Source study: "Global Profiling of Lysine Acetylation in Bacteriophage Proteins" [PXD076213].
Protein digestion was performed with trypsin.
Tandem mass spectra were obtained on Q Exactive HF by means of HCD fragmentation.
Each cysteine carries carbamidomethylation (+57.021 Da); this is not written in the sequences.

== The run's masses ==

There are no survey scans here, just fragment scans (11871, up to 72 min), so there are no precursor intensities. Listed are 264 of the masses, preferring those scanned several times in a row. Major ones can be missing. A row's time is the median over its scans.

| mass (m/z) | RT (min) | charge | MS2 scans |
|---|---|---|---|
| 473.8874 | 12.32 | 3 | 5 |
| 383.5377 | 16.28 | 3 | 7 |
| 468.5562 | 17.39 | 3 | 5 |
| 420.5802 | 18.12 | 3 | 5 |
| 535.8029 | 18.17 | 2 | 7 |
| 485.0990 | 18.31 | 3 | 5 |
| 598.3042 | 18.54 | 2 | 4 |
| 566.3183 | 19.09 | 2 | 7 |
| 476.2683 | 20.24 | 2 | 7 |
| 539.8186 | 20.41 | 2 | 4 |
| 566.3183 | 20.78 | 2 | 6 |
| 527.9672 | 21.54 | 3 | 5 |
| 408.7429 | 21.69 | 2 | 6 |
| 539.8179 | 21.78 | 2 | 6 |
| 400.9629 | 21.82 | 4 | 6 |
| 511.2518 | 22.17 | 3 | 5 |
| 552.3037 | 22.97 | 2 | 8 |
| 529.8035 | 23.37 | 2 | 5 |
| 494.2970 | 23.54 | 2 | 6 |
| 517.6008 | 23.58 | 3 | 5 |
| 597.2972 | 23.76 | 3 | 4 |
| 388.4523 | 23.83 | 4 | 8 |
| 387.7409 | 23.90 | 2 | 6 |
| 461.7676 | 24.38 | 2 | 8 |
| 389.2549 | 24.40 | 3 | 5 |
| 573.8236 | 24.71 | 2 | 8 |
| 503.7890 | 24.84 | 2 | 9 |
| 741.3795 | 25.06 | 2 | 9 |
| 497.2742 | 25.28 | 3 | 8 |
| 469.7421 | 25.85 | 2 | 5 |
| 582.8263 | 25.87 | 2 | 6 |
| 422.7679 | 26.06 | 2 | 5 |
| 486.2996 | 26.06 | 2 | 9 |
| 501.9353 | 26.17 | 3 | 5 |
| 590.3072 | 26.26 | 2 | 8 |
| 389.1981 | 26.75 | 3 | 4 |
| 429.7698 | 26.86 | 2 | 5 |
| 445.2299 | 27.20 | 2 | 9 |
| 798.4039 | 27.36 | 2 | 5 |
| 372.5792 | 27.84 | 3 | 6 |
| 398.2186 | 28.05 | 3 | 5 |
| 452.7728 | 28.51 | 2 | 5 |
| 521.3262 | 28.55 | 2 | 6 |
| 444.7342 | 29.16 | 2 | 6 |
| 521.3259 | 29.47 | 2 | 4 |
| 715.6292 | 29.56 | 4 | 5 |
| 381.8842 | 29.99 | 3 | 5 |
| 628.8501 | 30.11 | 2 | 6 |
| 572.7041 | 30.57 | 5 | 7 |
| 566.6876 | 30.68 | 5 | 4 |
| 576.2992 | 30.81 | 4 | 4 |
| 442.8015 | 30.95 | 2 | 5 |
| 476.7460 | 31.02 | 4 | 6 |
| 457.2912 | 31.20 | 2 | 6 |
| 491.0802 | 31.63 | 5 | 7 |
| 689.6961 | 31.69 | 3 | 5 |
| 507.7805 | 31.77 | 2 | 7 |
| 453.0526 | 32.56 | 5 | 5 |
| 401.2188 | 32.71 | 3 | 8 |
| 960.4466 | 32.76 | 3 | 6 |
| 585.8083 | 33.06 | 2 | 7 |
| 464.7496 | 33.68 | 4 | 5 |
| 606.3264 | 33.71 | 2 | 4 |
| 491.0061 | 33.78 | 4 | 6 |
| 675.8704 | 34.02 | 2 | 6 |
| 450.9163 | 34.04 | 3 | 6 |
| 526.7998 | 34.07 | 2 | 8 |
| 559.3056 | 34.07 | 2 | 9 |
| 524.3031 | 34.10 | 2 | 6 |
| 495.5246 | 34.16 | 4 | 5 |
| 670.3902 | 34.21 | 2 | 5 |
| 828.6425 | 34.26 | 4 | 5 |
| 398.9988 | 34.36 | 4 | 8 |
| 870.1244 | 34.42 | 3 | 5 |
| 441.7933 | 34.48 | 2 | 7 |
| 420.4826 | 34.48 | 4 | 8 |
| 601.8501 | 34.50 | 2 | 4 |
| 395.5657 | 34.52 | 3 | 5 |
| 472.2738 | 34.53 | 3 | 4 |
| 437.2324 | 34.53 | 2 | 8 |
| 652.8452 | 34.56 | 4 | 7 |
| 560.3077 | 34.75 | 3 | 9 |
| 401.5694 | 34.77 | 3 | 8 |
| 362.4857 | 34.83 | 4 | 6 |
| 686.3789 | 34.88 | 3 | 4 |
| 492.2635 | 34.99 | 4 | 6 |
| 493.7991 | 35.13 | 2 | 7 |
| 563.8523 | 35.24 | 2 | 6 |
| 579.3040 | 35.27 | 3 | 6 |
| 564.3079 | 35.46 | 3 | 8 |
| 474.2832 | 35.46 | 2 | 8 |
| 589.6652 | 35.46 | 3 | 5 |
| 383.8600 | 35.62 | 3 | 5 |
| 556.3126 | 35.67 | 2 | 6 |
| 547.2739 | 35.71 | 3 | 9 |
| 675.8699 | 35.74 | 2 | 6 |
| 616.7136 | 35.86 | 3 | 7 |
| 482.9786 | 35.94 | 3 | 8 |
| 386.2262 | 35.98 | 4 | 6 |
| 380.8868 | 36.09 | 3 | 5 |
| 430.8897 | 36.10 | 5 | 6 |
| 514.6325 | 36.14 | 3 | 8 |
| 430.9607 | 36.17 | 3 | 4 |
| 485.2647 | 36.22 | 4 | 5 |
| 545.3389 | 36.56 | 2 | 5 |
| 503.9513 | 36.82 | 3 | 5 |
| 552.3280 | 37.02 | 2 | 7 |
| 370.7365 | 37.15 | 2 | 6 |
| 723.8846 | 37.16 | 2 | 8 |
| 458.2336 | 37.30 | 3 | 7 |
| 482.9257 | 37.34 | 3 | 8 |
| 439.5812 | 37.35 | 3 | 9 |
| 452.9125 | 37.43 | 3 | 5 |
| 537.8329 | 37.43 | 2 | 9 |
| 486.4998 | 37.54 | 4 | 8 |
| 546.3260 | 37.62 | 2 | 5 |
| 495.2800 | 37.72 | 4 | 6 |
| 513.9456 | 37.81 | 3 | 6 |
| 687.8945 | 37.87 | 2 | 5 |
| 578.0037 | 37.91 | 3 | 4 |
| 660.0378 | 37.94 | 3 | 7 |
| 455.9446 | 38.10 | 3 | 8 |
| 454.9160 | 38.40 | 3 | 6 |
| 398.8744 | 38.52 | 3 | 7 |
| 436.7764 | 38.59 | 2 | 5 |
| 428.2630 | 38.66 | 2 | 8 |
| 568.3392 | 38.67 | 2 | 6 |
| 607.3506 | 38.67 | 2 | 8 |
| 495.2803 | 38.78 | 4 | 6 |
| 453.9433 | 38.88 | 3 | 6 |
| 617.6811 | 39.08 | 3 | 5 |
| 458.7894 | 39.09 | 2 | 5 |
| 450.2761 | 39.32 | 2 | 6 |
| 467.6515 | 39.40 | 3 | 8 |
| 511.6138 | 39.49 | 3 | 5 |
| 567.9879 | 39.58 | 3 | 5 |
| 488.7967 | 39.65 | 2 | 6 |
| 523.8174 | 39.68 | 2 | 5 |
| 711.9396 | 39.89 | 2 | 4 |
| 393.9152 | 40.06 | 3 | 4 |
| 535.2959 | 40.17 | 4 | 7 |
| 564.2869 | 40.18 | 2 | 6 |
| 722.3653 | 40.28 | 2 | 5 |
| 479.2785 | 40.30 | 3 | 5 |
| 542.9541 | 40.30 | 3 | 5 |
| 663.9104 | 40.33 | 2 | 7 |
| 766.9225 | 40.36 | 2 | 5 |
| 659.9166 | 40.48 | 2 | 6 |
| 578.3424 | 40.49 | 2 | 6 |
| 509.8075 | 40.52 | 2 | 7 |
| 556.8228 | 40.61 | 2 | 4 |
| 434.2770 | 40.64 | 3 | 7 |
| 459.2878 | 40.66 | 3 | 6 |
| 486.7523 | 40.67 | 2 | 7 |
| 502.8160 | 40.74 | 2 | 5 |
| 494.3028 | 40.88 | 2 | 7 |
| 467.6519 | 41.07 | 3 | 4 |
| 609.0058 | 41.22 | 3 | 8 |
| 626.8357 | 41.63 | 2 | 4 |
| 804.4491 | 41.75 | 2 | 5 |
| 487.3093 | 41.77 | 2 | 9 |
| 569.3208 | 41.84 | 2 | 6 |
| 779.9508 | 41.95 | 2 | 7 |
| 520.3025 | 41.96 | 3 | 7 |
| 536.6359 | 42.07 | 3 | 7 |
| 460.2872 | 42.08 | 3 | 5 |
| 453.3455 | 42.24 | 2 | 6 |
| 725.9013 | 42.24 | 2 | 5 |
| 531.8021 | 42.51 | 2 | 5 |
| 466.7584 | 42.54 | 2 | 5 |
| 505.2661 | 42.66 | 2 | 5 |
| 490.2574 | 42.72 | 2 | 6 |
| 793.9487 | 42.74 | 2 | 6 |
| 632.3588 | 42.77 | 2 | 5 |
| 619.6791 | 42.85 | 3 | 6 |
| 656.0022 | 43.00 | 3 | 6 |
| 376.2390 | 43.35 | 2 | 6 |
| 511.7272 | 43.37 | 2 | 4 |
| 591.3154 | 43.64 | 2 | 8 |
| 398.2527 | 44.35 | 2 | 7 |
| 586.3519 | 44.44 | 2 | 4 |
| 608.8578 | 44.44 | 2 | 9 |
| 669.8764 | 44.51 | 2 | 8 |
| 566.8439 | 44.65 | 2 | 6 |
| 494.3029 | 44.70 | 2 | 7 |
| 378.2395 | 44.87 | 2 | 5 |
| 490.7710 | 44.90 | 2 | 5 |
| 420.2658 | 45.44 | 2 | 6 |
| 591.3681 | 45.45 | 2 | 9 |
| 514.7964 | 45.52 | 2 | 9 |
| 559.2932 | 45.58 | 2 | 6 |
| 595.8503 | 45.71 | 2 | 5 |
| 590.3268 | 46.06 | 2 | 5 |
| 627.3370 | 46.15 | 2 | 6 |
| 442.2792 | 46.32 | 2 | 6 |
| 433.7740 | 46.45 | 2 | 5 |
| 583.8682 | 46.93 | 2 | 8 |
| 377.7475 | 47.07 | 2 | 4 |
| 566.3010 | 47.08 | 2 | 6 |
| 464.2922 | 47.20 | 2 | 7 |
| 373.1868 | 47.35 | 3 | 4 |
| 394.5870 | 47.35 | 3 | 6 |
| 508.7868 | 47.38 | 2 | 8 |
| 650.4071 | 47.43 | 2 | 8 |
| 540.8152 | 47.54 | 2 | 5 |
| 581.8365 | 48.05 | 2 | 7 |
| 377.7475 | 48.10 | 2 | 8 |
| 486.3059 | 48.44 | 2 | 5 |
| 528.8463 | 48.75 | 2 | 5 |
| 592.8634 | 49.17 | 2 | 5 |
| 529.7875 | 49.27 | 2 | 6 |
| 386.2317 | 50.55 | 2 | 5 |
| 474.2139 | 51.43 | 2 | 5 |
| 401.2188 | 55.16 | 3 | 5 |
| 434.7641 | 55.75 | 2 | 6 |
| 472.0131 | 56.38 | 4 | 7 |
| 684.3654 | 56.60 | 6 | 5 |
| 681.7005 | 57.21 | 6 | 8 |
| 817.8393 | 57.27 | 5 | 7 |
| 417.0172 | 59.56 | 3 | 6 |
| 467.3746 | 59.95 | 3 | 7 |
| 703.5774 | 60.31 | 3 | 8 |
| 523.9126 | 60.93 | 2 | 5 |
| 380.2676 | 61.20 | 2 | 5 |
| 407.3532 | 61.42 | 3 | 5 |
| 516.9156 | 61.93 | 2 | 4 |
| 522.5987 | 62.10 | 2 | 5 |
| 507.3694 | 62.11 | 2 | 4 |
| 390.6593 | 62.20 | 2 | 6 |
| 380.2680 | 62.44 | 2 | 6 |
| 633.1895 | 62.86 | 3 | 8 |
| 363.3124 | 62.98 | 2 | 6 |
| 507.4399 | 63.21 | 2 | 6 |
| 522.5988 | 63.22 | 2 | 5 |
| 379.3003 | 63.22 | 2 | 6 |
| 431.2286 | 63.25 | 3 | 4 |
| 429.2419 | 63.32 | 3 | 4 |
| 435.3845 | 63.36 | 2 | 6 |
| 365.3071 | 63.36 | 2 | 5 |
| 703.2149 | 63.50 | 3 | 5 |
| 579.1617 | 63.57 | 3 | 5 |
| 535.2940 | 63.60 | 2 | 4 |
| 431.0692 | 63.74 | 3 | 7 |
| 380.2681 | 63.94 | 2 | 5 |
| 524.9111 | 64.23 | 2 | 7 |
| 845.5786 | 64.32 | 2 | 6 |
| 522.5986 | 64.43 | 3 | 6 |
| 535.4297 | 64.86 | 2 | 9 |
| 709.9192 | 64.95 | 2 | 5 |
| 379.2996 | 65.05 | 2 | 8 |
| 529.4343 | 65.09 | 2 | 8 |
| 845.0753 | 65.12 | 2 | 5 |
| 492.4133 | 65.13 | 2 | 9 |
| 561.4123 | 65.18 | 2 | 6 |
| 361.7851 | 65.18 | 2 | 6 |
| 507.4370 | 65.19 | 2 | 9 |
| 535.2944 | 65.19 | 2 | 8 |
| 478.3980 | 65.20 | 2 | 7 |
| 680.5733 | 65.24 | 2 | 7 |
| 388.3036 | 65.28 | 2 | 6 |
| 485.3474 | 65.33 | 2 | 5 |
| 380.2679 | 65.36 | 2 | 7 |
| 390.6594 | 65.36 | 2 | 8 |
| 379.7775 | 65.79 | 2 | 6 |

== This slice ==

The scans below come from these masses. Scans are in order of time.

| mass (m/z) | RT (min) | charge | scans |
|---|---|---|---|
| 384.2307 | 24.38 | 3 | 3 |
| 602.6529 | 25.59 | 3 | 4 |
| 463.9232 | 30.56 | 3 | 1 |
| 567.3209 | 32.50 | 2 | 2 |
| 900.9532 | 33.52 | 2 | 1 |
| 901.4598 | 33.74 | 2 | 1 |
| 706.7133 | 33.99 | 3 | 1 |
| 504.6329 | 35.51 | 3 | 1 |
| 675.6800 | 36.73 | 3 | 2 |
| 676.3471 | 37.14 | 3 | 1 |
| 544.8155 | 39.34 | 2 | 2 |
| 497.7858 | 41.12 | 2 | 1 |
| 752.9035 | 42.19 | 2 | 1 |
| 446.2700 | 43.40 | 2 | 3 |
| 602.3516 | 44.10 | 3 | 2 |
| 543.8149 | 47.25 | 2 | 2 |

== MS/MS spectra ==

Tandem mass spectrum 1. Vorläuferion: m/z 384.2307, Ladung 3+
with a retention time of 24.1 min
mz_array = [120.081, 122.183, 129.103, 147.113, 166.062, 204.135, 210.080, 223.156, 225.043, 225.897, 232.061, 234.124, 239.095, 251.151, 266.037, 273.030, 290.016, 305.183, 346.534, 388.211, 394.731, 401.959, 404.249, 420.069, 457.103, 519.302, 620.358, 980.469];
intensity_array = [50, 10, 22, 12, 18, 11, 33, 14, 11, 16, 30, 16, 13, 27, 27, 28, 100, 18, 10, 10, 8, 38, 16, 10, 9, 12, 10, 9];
What each peak is: 147.113 [y1 +K], 204.135 [y2 +G], 305.183 [y3 +T], 404.249 [y4 +V], 519.302 [y9++], 346.534 [y9+++], 251.151 [b2 +IH], 129.103 [y1-H2O], 223.156 [a2], 388.211 [internal HLH], 120.081 [imm F]
Best hit: IHLHFVVTGK (secure)

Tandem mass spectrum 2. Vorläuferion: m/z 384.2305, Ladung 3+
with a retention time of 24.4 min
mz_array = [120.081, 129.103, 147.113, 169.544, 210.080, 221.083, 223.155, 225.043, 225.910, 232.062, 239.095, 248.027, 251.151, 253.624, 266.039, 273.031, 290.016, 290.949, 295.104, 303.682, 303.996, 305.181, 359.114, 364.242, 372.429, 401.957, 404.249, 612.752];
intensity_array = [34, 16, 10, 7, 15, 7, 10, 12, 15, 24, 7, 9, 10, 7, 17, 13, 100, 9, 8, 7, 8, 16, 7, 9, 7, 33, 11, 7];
Same precursor as scan 1 and at about the same time. Recurring here: that scan's b2, y1, y3 and y4.
What each peak is: 147.113 [y1 +K], 305.181 [y3 +TG], 404.249 [y4 +V], 251.151 [b2 +IH], 129.103 [y1-H2O], 223.155 [a2], 120.081 [imm F]
Best hit: IHLHFVVTGK (probable)

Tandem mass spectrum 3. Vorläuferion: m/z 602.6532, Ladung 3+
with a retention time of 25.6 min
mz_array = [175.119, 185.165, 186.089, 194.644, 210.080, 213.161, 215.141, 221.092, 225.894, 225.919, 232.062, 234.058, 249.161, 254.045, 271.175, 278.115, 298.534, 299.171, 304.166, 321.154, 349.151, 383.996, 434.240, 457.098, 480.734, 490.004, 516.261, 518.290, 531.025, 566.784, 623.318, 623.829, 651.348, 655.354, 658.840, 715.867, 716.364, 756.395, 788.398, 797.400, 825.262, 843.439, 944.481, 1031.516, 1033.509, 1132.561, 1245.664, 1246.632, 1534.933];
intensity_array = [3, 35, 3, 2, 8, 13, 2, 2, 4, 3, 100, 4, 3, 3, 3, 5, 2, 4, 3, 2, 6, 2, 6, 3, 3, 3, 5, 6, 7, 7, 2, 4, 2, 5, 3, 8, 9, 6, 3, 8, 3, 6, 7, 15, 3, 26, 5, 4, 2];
What each peak is: 175.119 [y1 +R], 304.166 [y2 +E], 518.290 [y4 +TI], 655.354 [y5 +H], 756.395 [y6 +T], 843.439 [y7 +S], 944.481 [y8 +T], 1031.516 [y9 +S], 516.261 [y9++], 1132.561 [y10 +T], 566.784 [y10++], 623.318 [y11++ +L], 658.840 [y12++ +A], 715.867 [y14++ +GG], 797.400 [y15++ +Y], 213.161 [b2 +VL], 788.398 [y15-H2O++], 185.165 [a2], 186.089 [internal GGA], 215.141 [internal LT], 221.092 [internal YG], 278.115 [internal YGG], 299.171 [internal GGAL], 349.151 [internal YGGA], 716.364 [y14++ iso1]
Best hit: VLYGGALTSTSTHTIER (secure)

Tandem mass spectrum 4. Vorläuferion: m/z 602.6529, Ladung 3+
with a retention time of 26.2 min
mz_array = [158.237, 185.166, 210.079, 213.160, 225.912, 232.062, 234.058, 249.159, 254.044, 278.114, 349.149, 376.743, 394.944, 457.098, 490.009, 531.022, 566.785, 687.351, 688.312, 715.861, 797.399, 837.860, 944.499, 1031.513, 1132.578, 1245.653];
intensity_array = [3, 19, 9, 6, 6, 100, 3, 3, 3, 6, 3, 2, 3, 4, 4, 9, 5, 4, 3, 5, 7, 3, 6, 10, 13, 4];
Same precursor as scan 3. Shared peaks include that scan's b2, y9, y10, y10++, y14++ and y15++.
What each peak is: 1031.513 [y9], 1132.578 [y10 +T], 566.785 [y10++], 1245.653 [y11 +L], 687.351 [y13++ +GA], 715.861 [y14++ +G], 797.399 [y15++ +Y], 213.160 [b2 +VL], 185.166 [a2], 278.114 [internal YGG], 349.149 [internal YGGA]
Best hit: VLYGGALTSTSTHTIER (probable)

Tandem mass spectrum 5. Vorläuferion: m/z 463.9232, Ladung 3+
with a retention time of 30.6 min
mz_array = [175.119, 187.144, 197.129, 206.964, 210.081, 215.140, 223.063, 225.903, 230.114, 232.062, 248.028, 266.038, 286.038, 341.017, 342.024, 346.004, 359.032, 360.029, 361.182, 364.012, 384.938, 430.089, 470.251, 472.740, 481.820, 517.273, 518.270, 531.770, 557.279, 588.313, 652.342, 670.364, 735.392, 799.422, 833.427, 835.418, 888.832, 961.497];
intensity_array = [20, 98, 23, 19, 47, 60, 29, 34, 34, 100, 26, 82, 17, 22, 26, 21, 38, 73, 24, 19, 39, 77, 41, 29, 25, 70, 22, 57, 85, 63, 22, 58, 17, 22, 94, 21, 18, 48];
What each peak is: 175.119 [y1 +R], 470.251 [y4 +HGT], 557.279 [y5 +S], 670.364 [y6 +L], 833.427 [y7 +Y], 531.770 [y9++ +TQ], 588.313 [y10++ +L], 215.140 [b2 +LT], 197.129 [b2-H2O], 187.144 [a2], 230.114 [internal TQ]
Best hit: LTLTQYLSHGTR (secure)

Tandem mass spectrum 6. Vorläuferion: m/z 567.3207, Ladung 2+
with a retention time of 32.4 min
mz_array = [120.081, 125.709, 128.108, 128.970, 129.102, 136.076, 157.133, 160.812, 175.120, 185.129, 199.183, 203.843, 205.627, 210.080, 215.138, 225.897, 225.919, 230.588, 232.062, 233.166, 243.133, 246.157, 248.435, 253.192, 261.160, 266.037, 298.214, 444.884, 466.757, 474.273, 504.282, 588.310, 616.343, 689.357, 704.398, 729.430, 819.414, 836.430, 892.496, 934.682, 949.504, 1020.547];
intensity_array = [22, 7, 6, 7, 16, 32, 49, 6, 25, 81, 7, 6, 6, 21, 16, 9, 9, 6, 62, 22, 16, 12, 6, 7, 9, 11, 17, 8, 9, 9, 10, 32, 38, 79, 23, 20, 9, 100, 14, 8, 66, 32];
What each peak is: 175.120 [y1 +R], 246.157 [y2 +A], 474.273 [y4 +VE], 588.310 [y5 +N], 689.357 [y6 +T], 836.430 [y7 +F], 949.504 [y8 +L], 1020.547 [y9 +A], 185.129 [b2 +IA], 298.214 [b3 +L], 819.414 [y7-NH3], 157.133 [a2], 233.166 [internal LF-CO], 261.160 [internal LF], 120.081 [imm F]
Best hit: IALFTNVEAR (secure)

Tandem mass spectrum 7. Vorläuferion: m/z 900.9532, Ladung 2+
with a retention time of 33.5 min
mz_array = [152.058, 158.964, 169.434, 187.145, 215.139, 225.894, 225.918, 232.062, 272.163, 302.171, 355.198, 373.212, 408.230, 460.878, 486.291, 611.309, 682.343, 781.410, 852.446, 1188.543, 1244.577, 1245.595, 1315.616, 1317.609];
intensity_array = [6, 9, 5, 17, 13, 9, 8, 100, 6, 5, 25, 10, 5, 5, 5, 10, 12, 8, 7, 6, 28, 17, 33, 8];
What each peak is: 611.309 [y5], 682.343 [y6 +A], 781.410 [y7 +V], 852.446 [y8 +A], 1244.577 [y12], 1315.616 [y13 +A], 215.139 [b2 +TL], 302.171 [b3 +S], 373.212 [b4 +A], 486.291 [b5 +I], 355.198 [b4-H2O], 187.145 [a2], 272.163 [internal LSA]
Best hit: TLSAIAGGDYAVATEAYK (secure)

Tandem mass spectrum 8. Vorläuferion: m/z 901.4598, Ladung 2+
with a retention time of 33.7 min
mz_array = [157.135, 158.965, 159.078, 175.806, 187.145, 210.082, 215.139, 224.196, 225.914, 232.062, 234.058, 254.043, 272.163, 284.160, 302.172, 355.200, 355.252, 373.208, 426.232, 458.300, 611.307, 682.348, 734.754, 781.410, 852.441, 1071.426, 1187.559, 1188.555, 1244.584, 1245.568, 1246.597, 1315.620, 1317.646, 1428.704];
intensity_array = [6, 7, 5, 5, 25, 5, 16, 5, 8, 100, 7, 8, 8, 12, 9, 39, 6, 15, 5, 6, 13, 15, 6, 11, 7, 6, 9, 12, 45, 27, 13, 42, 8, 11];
What each peak is: 611.307 [y5], 682.348 [y6 +A], 781.410 [y7 +V], 852.441 [y8 +A], 1187.559 [y11 +GDY], 1244.584 [y12 +G], 1315.620 [y13 +A], 1428.704 [y14 +I], 215.139 [b2 +TL], 302.172 [b3 +S], 373.208 [b4 +A], 284.160 [b3-H2O], 355.200 [b4-H2O], 187.145 [a2], 159.078 [internal SA], 272.163 [internal LSA], 1188.555 [y11 iso1]
Best hit: TLSAIAGGDYAVATEAYK picked at isotope +1 (secure)

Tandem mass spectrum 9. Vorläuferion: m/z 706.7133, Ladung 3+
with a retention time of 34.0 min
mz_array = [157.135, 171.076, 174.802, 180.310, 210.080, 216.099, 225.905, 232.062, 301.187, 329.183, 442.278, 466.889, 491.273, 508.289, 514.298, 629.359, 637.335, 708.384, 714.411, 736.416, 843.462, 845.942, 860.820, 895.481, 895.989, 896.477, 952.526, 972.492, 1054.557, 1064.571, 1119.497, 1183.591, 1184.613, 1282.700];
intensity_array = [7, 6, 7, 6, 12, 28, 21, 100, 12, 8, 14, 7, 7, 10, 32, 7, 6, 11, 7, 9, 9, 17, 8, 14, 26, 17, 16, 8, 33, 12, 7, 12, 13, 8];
What each peak is: 514.298 [y4], 714.411 [y6 +SI], 843.462 [y7 +E], 1054.557 [y9 +PN], 1183.591 [y10 +E], 845.942 [y15++], 895.481 [y16++ +V], 216.099 [b3 +SGA], 329.183 [b4 +I], 1064.571 [b11], 972.492 [b19++], 301.187 [a4], 895.989 [y16++ iso1]
Best hit: SGAIVGITHVEPNESIPLER (probable)

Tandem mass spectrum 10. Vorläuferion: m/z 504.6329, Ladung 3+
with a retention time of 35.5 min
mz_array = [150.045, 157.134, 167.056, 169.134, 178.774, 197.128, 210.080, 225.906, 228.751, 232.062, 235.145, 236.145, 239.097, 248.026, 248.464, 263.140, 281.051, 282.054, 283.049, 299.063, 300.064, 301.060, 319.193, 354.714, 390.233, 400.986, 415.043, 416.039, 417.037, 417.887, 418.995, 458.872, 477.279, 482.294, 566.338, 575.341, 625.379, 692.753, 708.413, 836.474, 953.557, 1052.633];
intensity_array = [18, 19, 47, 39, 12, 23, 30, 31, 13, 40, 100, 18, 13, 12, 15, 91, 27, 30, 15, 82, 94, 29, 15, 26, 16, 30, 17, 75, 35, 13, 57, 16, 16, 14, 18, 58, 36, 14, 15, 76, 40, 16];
What each peak is: 625.379 [y5], 953.557 [y8 +TNL], 477.279 [y8++], 1052.633 [y9 +V], 575.341 [y10++ +P], 263.140 [b2 +VY], 566.338 [y10-H2O++], 235.145 [a2]
Best hit: VYVPVTNLHLISR picked at isotope +1 (probable)

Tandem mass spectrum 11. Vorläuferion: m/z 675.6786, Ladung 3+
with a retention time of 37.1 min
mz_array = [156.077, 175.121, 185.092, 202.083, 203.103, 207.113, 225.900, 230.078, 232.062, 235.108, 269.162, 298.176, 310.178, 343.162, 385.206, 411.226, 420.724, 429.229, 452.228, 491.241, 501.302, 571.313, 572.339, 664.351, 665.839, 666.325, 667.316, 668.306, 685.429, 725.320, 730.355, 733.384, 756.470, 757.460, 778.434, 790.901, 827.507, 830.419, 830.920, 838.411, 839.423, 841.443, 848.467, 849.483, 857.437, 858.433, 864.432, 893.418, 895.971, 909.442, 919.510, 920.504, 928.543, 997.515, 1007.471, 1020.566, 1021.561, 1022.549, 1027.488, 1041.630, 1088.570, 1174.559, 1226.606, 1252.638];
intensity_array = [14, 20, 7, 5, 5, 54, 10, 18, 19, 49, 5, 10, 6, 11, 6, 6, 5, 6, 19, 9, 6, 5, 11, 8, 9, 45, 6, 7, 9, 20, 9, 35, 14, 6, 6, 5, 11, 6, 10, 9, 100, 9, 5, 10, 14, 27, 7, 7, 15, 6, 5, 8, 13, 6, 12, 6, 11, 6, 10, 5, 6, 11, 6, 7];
What each peak is: 175.121 [y1 +R], 452.228 [y4 +GYG], 668.306 [y6 +TD], 725.320 [y7 +G], 838.411 [y8 +L], 909.442 [y9 +A], 1252.638 [y12 +PFV], 733.384 [y14++ +GR], 790.901 [y15++ +D], 839.423 [y16++ +P], 895.971 [y17++ +L], 235.108 [b2 +AY], 830.419 [y16-H2O++], 830.920 [y16-NH3++], 207.113 [a2]
Best hit: AYLPDGRPFVALGTDGYGR (secure)

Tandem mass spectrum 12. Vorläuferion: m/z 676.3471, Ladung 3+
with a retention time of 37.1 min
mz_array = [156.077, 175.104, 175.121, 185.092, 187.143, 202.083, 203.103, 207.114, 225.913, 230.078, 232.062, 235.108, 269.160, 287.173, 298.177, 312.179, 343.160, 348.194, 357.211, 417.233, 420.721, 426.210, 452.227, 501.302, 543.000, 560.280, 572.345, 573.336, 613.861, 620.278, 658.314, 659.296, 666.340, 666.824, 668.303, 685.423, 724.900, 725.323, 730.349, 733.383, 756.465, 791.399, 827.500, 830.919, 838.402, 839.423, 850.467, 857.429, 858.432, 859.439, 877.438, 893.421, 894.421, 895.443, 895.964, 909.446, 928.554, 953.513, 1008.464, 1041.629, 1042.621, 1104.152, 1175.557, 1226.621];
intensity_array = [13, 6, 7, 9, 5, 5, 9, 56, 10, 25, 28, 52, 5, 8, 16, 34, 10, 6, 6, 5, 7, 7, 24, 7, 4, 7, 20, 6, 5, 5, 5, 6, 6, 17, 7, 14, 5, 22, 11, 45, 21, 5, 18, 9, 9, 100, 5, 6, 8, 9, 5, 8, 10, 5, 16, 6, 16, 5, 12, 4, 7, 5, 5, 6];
What each peak is: 175.121 [y1 +R], 452.227 [y4 +GYG], 668.303 [y6 +TD], 725.323 [y7 +G], 838.402 [y8 +L], 909.446 [y9 +A], 733.383 [y14++], 839.423 [y16++ +PD], 895.964 [y17++ +L], 235.108 [b2 +AY], 348.194 [b3 +L], 560.280 [b5 +PD], 830.919 [y16-NH3++], 207.114 [a2], 426.210 [internal PDGR]
Best hit: AYLPDGRPFVALGTDGYGR picked at isotope +2 (secure)

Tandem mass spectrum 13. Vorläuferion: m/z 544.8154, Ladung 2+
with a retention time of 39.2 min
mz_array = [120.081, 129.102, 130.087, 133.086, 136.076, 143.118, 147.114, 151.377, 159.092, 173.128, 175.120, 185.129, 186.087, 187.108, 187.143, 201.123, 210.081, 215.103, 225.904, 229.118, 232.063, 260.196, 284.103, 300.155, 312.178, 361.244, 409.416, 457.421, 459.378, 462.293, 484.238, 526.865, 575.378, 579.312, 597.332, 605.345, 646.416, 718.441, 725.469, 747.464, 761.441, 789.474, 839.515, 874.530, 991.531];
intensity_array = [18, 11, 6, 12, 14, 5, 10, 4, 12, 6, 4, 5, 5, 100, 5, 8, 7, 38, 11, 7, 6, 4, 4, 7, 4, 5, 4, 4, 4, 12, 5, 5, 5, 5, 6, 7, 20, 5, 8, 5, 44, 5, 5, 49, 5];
What each peak is: 147.114 [y1 +K], 260.196 [y2 +I], 361.244 [y3 +T], 462.293 [y4 +T], 575.378 [y5 +I], 646.416 [y6 +A], 761.441 [y7 +D], 874.530 [y8 +L], 215.103 [b2 +DV], 129.102 [y1-H2O], 130.087 [y1-NH3], 187.108 [a2], 185.129 [internal AI], 201.123 [internal LD-CO], 229.118 [internal LD], 300.155 [internal LDA]
Best hit: DVLDAITTIK (secure)

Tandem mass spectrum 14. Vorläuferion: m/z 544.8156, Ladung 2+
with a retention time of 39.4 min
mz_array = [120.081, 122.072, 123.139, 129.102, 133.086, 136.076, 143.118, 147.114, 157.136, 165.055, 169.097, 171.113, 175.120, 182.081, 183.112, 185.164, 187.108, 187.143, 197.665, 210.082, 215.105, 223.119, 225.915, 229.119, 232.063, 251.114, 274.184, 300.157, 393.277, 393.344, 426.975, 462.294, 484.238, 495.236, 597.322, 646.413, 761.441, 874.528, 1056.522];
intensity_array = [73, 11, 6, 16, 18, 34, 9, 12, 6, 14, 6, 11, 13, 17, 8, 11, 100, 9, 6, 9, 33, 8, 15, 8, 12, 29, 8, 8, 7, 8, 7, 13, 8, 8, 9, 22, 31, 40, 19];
The same precursor as scan 13 and at about the same time. Shared peaks include that scan's b2, y1, y4, y6, y7 and y8.
What each peak is: 147.114 [y1 +K], 462.294 [y4 +TTI], 646.413 [y6 +AI], 761.441 [y7 +D], 874.528 [y8 +L], 215.105 [b2 +DV], 129.102 [y1-H2O], 187.108 [a2], 300.157 [internal LDA]
Best hit: DVLDAITTIK (secure)

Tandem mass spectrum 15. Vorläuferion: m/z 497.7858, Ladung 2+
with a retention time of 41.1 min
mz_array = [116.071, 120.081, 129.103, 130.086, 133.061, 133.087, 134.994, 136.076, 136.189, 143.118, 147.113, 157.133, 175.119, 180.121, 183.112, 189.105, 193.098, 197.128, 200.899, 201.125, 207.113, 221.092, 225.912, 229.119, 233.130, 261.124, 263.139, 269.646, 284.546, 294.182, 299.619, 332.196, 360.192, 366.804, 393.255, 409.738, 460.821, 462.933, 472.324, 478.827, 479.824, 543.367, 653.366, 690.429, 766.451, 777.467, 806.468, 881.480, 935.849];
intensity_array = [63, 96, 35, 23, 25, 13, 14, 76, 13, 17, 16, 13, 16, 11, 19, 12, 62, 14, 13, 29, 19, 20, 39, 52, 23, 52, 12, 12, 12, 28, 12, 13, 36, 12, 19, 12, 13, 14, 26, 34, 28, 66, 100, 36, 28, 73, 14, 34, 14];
What each peak is: 147.113 [y1 +K], 294.182 [y2 +F], 393.255 [y3 +V], 653.366 [y5 +PY], 766.451 [y6 +I], 881.480 [y7 +D], 229.119 [b2 +LD], 129.103 [y1-H2O], 130.086 [y1-NH3], 201.125 [a2], 360.192 [internal PYV], 120.081 [imm F], 136.076 [imm Y]
Best hit: LDIPYVFK (secure)

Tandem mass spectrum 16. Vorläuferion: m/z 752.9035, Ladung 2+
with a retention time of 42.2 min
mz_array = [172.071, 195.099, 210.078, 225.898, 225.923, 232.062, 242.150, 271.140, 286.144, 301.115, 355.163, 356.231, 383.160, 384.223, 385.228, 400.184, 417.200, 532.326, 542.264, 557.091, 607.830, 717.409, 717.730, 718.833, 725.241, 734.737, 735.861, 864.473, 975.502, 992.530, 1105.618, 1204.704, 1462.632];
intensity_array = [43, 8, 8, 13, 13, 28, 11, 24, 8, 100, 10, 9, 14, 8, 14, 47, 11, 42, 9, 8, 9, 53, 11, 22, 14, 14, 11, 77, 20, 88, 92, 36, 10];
What each peak is: 532.326 [y4], 717.409 [y6 +GQ], 864.473 [y7 +F], 992.530 [y8 +Q], 1105.618 [y9 +I], 1204.704 [y10 +V], 172.071 [b2 +NG], 301.115 [b3 +E], 400.184 [b4 +V], 975.502 [y8-NH3], 383.160 [b4-NH3], 242.150 [internal IQ]
Best hit: NGEVIQFGQPLFR (secure)

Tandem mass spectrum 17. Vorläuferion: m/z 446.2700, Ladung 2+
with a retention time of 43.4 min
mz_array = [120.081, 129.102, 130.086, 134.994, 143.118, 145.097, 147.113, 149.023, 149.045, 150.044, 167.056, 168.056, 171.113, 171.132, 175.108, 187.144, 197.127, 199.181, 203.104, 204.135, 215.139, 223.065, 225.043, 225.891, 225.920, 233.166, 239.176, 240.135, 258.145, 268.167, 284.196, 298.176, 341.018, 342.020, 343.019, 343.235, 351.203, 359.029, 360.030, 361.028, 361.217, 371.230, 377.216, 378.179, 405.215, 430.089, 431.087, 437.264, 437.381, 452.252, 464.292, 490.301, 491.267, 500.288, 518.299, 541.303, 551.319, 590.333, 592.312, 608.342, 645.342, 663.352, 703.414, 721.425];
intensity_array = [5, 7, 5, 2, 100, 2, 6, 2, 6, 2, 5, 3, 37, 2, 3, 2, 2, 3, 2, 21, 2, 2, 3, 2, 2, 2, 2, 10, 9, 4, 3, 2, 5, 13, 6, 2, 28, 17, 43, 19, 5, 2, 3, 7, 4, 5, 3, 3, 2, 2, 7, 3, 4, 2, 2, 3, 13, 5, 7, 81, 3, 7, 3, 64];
What each peak is: 147.113 [y1 +K], 204.135 [y2 +G], 351.203 [y3 +F], 464.292 [y4 +L], 551.319 [y5 +S], 608.342 [y6 +G], 721.425 [y7 +L], 361.217 [y7++], 171.113 [b2 +GL], 284.196 [b3 +L], 129.102 [y1-H2O], 130.086 [y1-NH3], 590.333 [y6-H2O], 703.414 [y7-H2O], 143.118 [a2], 437.264 [precursor-H2O++], 240.135 [internal LGS-H2O], 258.145 [internal LGS], 371.230 [internal LLGS], 405.215 [internal GSLF], 120.081 [imm F]
Best hit: GLLGSLFGK (secure)
Looks chimeric with: TTLTAAIATICAK, charge 3, m/z 445.58; its peaks: 203.104 [b2], 378.179 [y3], 491.267 [y4], 592.312 [y5], 663.352 [y6]

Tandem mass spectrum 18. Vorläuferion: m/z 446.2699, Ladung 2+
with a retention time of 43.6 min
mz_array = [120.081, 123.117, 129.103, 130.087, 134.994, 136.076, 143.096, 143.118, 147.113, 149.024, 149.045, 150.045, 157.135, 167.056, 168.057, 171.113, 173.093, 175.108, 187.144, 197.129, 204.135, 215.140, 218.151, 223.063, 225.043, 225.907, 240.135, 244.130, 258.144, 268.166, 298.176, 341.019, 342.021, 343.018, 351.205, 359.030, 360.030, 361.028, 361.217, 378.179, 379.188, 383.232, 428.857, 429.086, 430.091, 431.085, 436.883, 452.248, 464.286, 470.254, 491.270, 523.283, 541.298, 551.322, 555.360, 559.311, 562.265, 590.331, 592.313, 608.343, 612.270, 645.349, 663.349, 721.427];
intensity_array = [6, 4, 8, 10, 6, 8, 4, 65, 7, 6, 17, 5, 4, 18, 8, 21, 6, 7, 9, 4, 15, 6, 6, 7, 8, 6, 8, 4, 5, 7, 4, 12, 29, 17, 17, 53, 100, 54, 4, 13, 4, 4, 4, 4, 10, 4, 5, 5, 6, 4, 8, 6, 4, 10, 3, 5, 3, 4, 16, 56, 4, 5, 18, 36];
The same precursor as scan 17 and at about the same time. The peaks in common include scan 17's y1, y2, y3, y4, y5, y6, y7 and y7++.
What each peak is: 147.113 [y1 +K], 204.135 [y2 +G], 351.205 [y3 +F], 464.286 [y4 +L], 551.322 [y5 +S], 608.343 [y6 +G], 721.427 [y7 +L], 361.217 [y7++], 171.113 [b2 +GL], 129.103 [y1-H2O], 130.087 [y1-NH3], 590.331 [y6-H2O], 143.118 [a2], 240.135 [internal LGS-H2O], 258.144 [internal LGS], 120.081 [imm F]
Best hit: GLLGSLFGK (secure)
Looks chimeric with: TTLTAAIATICAK, charge 3, m/z 445.58; its peaks: 218.151 [y2], 491.270 [y4], 559.311 [b6], 592.313 [y5], 663.349 [y6]

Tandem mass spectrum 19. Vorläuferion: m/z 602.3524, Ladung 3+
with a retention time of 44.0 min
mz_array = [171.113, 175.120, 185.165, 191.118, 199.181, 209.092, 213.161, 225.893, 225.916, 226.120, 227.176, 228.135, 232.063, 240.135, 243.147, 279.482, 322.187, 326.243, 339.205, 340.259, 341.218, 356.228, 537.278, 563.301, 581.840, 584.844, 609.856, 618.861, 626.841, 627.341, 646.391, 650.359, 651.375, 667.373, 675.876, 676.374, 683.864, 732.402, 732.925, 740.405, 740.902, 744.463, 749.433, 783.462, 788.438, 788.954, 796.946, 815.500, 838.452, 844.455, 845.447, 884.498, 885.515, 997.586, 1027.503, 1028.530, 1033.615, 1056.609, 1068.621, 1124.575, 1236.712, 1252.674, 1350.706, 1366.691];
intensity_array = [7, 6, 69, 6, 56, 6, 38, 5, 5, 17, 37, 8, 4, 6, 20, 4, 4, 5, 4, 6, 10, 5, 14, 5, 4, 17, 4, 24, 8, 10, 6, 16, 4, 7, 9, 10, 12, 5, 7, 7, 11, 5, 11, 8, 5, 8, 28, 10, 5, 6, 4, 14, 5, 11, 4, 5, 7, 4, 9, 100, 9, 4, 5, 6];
What each peak is: 175.120 [y1 +R], 322.187 [y2 +F], 537.278 [y4 +SQ], 650.359 [y5 +L], 749.433 [y6 +V], 1124.575 [y9 +PYD], 1252.674 [y10 +K], 626.841 [y10++], 683.864 [y11++ +N], 740.405 [y12++ +L], 796.946 [y13++ +I], 213.161 [b2 +IV], 326.243 [b3 +I], 1056.609 [b9], 732.402 [y6-NH3], 788.438 [y13-NH3++], 185.165 [a2], 228.135 [internal LN], 243.147 [internal NK], 341.218 [internal ILN], 356.228 [internal LNK], 627.341 [y10++ iso1], 740.902 [y12++ iso1]
Best hit: IVILNKPYDVLSQFR (secure)
Looks chimeric with: LIIINPAALTHTSVALR, charge 3, m/z 601.70; its peaks: 227.176 [b2], 340.259 [b3], 646.391 [y6], 884.498 [y8], 997.586 [y9], 1068.621 [y10], 1236.712 [y12]

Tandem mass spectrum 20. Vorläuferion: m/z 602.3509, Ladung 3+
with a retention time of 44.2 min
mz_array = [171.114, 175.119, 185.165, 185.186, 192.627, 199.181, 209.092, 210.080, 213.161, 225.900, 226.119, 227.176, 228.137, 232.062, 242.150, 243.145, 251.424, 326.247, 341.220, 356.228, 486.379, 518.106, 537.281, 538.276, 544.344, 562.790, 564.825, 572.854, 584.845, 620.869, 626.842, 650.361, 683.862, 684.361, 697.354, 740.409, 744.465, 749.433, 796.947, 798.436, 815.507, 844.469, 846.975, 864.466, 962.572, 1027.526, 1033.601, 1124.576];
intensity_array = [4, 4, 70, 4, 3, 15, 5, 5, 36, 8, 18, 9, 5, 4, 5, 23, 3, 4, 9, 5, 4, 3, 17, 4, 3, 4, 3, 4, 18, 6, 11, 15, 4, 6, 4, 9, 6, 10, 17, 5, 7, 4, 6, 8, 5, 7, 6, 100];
The same precursor as scan 19 and at about the same time. The peaks in common include scan 19's y4, y5, y6, y9, y10++, y11++, y12++ and y13++.
What each peak is: 175.119 [y1 +R], 537.281 [y4 +SQF], 650.361 [y5 +L], 749.433 [y6 +V], 864.466 [y7 +D], 1027.526 [y8 +Y], 1124.576 [y9 +P], 562.790 [y9++], 626.842 [y10++ +K], 683.862 [y11++ +N], 740.409 [y12++ +L], 796.947 [y13++ +I], 213.161 [b2 +IV], 326.247 [b3 +I], 185.165 [a2], 199.181 [internal IL-CO], 227.176 [internal IL], 228.137 [internal LN], 243.145 [internal NK], 341.220 [internal ILN], 356.228 [internal LNK], 684.361 [y11++ iso1]
Best hit: IVILNKPYDVLSQFR (secure)
Looks chimeric with: GIAFATVINGLK, charge 2, m/z 602.36; its peaks: 171.114 [b2], 242.150 [b3], 544.344 [y5], 744.465 [y7], 815.507 [y8], 962.572 [y9]

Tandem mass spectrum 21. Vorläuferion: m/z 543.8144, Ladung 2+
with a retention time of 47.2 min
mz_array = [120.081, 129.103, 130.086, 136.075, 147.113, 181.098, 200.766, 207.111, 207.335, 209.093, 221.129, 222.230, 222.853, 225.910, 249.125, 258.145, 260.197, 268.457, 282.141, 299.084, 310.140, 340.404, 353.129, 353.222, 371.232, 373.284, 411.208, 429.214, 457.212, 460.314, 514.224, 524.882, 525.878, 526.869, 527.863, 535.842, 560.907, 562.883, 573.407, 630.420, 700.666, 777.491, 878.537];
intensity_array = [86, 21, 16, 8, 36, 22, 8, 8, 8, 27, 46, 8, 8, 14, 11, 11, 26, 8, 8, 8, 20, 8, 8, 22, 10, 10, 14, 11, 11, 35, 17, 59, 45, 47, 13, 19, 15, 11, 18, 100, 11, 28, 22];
What each peak is: 147.113 [y1 +K], 260.197 [y2 +I], 373.284 [y3 +L], 460.314 [y4 +S], 630.420 [y6 +GL], 777.491 [y7 +F], 878.537 [y8 +T], 209.093 [b2 +(pyro)-QP], 310.140 [b3 +T], 457.212 [b4 +F], 514.224 [b5 +G], 129.103 [y1-H2O], 130.086 [y1-NH3], 181.098 [a2], 282.141 [a3], 429.214 [a4], 221.129 [internal TF-CO], 249.125 [internal TF], 258.145 [internal GLS], 371.232 [internal GLSL], 120.081 [imm F]
Best hit: (pyro)-QPTFGLSLIK (secure)

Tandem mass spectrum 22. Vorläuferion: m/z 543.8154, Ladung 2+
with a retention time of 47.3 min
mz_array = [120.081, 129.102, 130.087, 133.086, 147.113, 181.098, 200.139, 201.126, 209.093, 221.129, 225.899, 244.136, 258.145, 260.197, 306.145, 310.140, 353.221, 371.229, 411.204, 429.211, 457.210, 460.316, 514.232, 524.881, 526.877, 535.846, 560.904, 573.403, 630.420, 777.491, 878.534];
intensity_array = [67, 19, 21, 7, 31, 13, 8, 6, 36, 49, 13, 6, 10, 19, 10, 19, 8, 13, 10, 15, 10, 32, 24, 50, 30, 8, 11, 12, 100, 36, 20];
Same precursor as scan 21 and at about the same time. Recurring here: that scan's b4, b5, y1, y2, y4, y6, y7 and y8.
What each peak is: 147.113 [y1 +K], 260.197 [y2 +I], 460.316 [y4 +SL], 573.403 [y5 +L], 630.420 [y6 +G], 777.491 [y7 +F], 878.534 [y8 +T], 209.093 [b2 +(pyro)-QP], 310.140 [b3 +T], 457.210 [b4 +F], 514.232 [b5 +G], 129.102 [y1-H2O], 130.087 [y1-NH3], 181.098 [a2], 201.126 [internal LS], 258.145 [internal GLS], 306.145 [internal TFG], 371.229 [internal GLSL], 120.081 [imm F]
Best hit: (pyro)-QPTFGLSLIK (secure)

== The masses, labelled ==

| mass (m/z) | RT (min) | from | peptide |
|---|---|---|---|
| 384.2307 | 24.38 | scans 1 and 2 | IHLHFVVTGK |
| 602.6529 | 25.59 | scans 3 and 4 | VLYGGALTSTSTHTIER |
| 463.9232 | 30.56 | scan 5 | LTLTQYLSHGTR |
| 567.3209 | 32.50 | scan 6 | IALFTNVEAR |
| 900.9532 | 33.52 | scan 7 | TLSAIAGGDYAVATEAYK |
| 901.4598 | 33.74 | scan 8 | TLSAIAGGDYAVATEAYK picked at isotope +1 |
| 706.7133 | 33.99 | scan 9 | SGAIVGITHVEPNESIPLER |
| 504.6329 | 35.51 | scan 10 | VYVPVTNLHLISR picked at isotope +1 |
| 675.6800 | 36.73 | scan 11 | AYLPDGRPFVALGTDGYGR |
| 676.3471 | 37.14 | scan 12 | AYLPDGRPFVALGTDGYGR picked at isotope +2 |
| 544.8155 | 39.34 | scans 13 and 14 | DVLDAITTIK |
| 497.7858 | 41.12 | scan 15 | LDIPYVFK |
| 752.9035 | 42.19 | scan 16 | NGEVIQFGQPLFR |
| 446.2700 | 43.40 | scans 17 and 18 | GLLGSLFGK |
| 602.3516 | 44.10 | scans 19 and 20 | IVILNKPYDVLSQFR |
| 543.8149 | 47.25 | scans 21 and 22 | (pyro)-QPTFGLSLIK |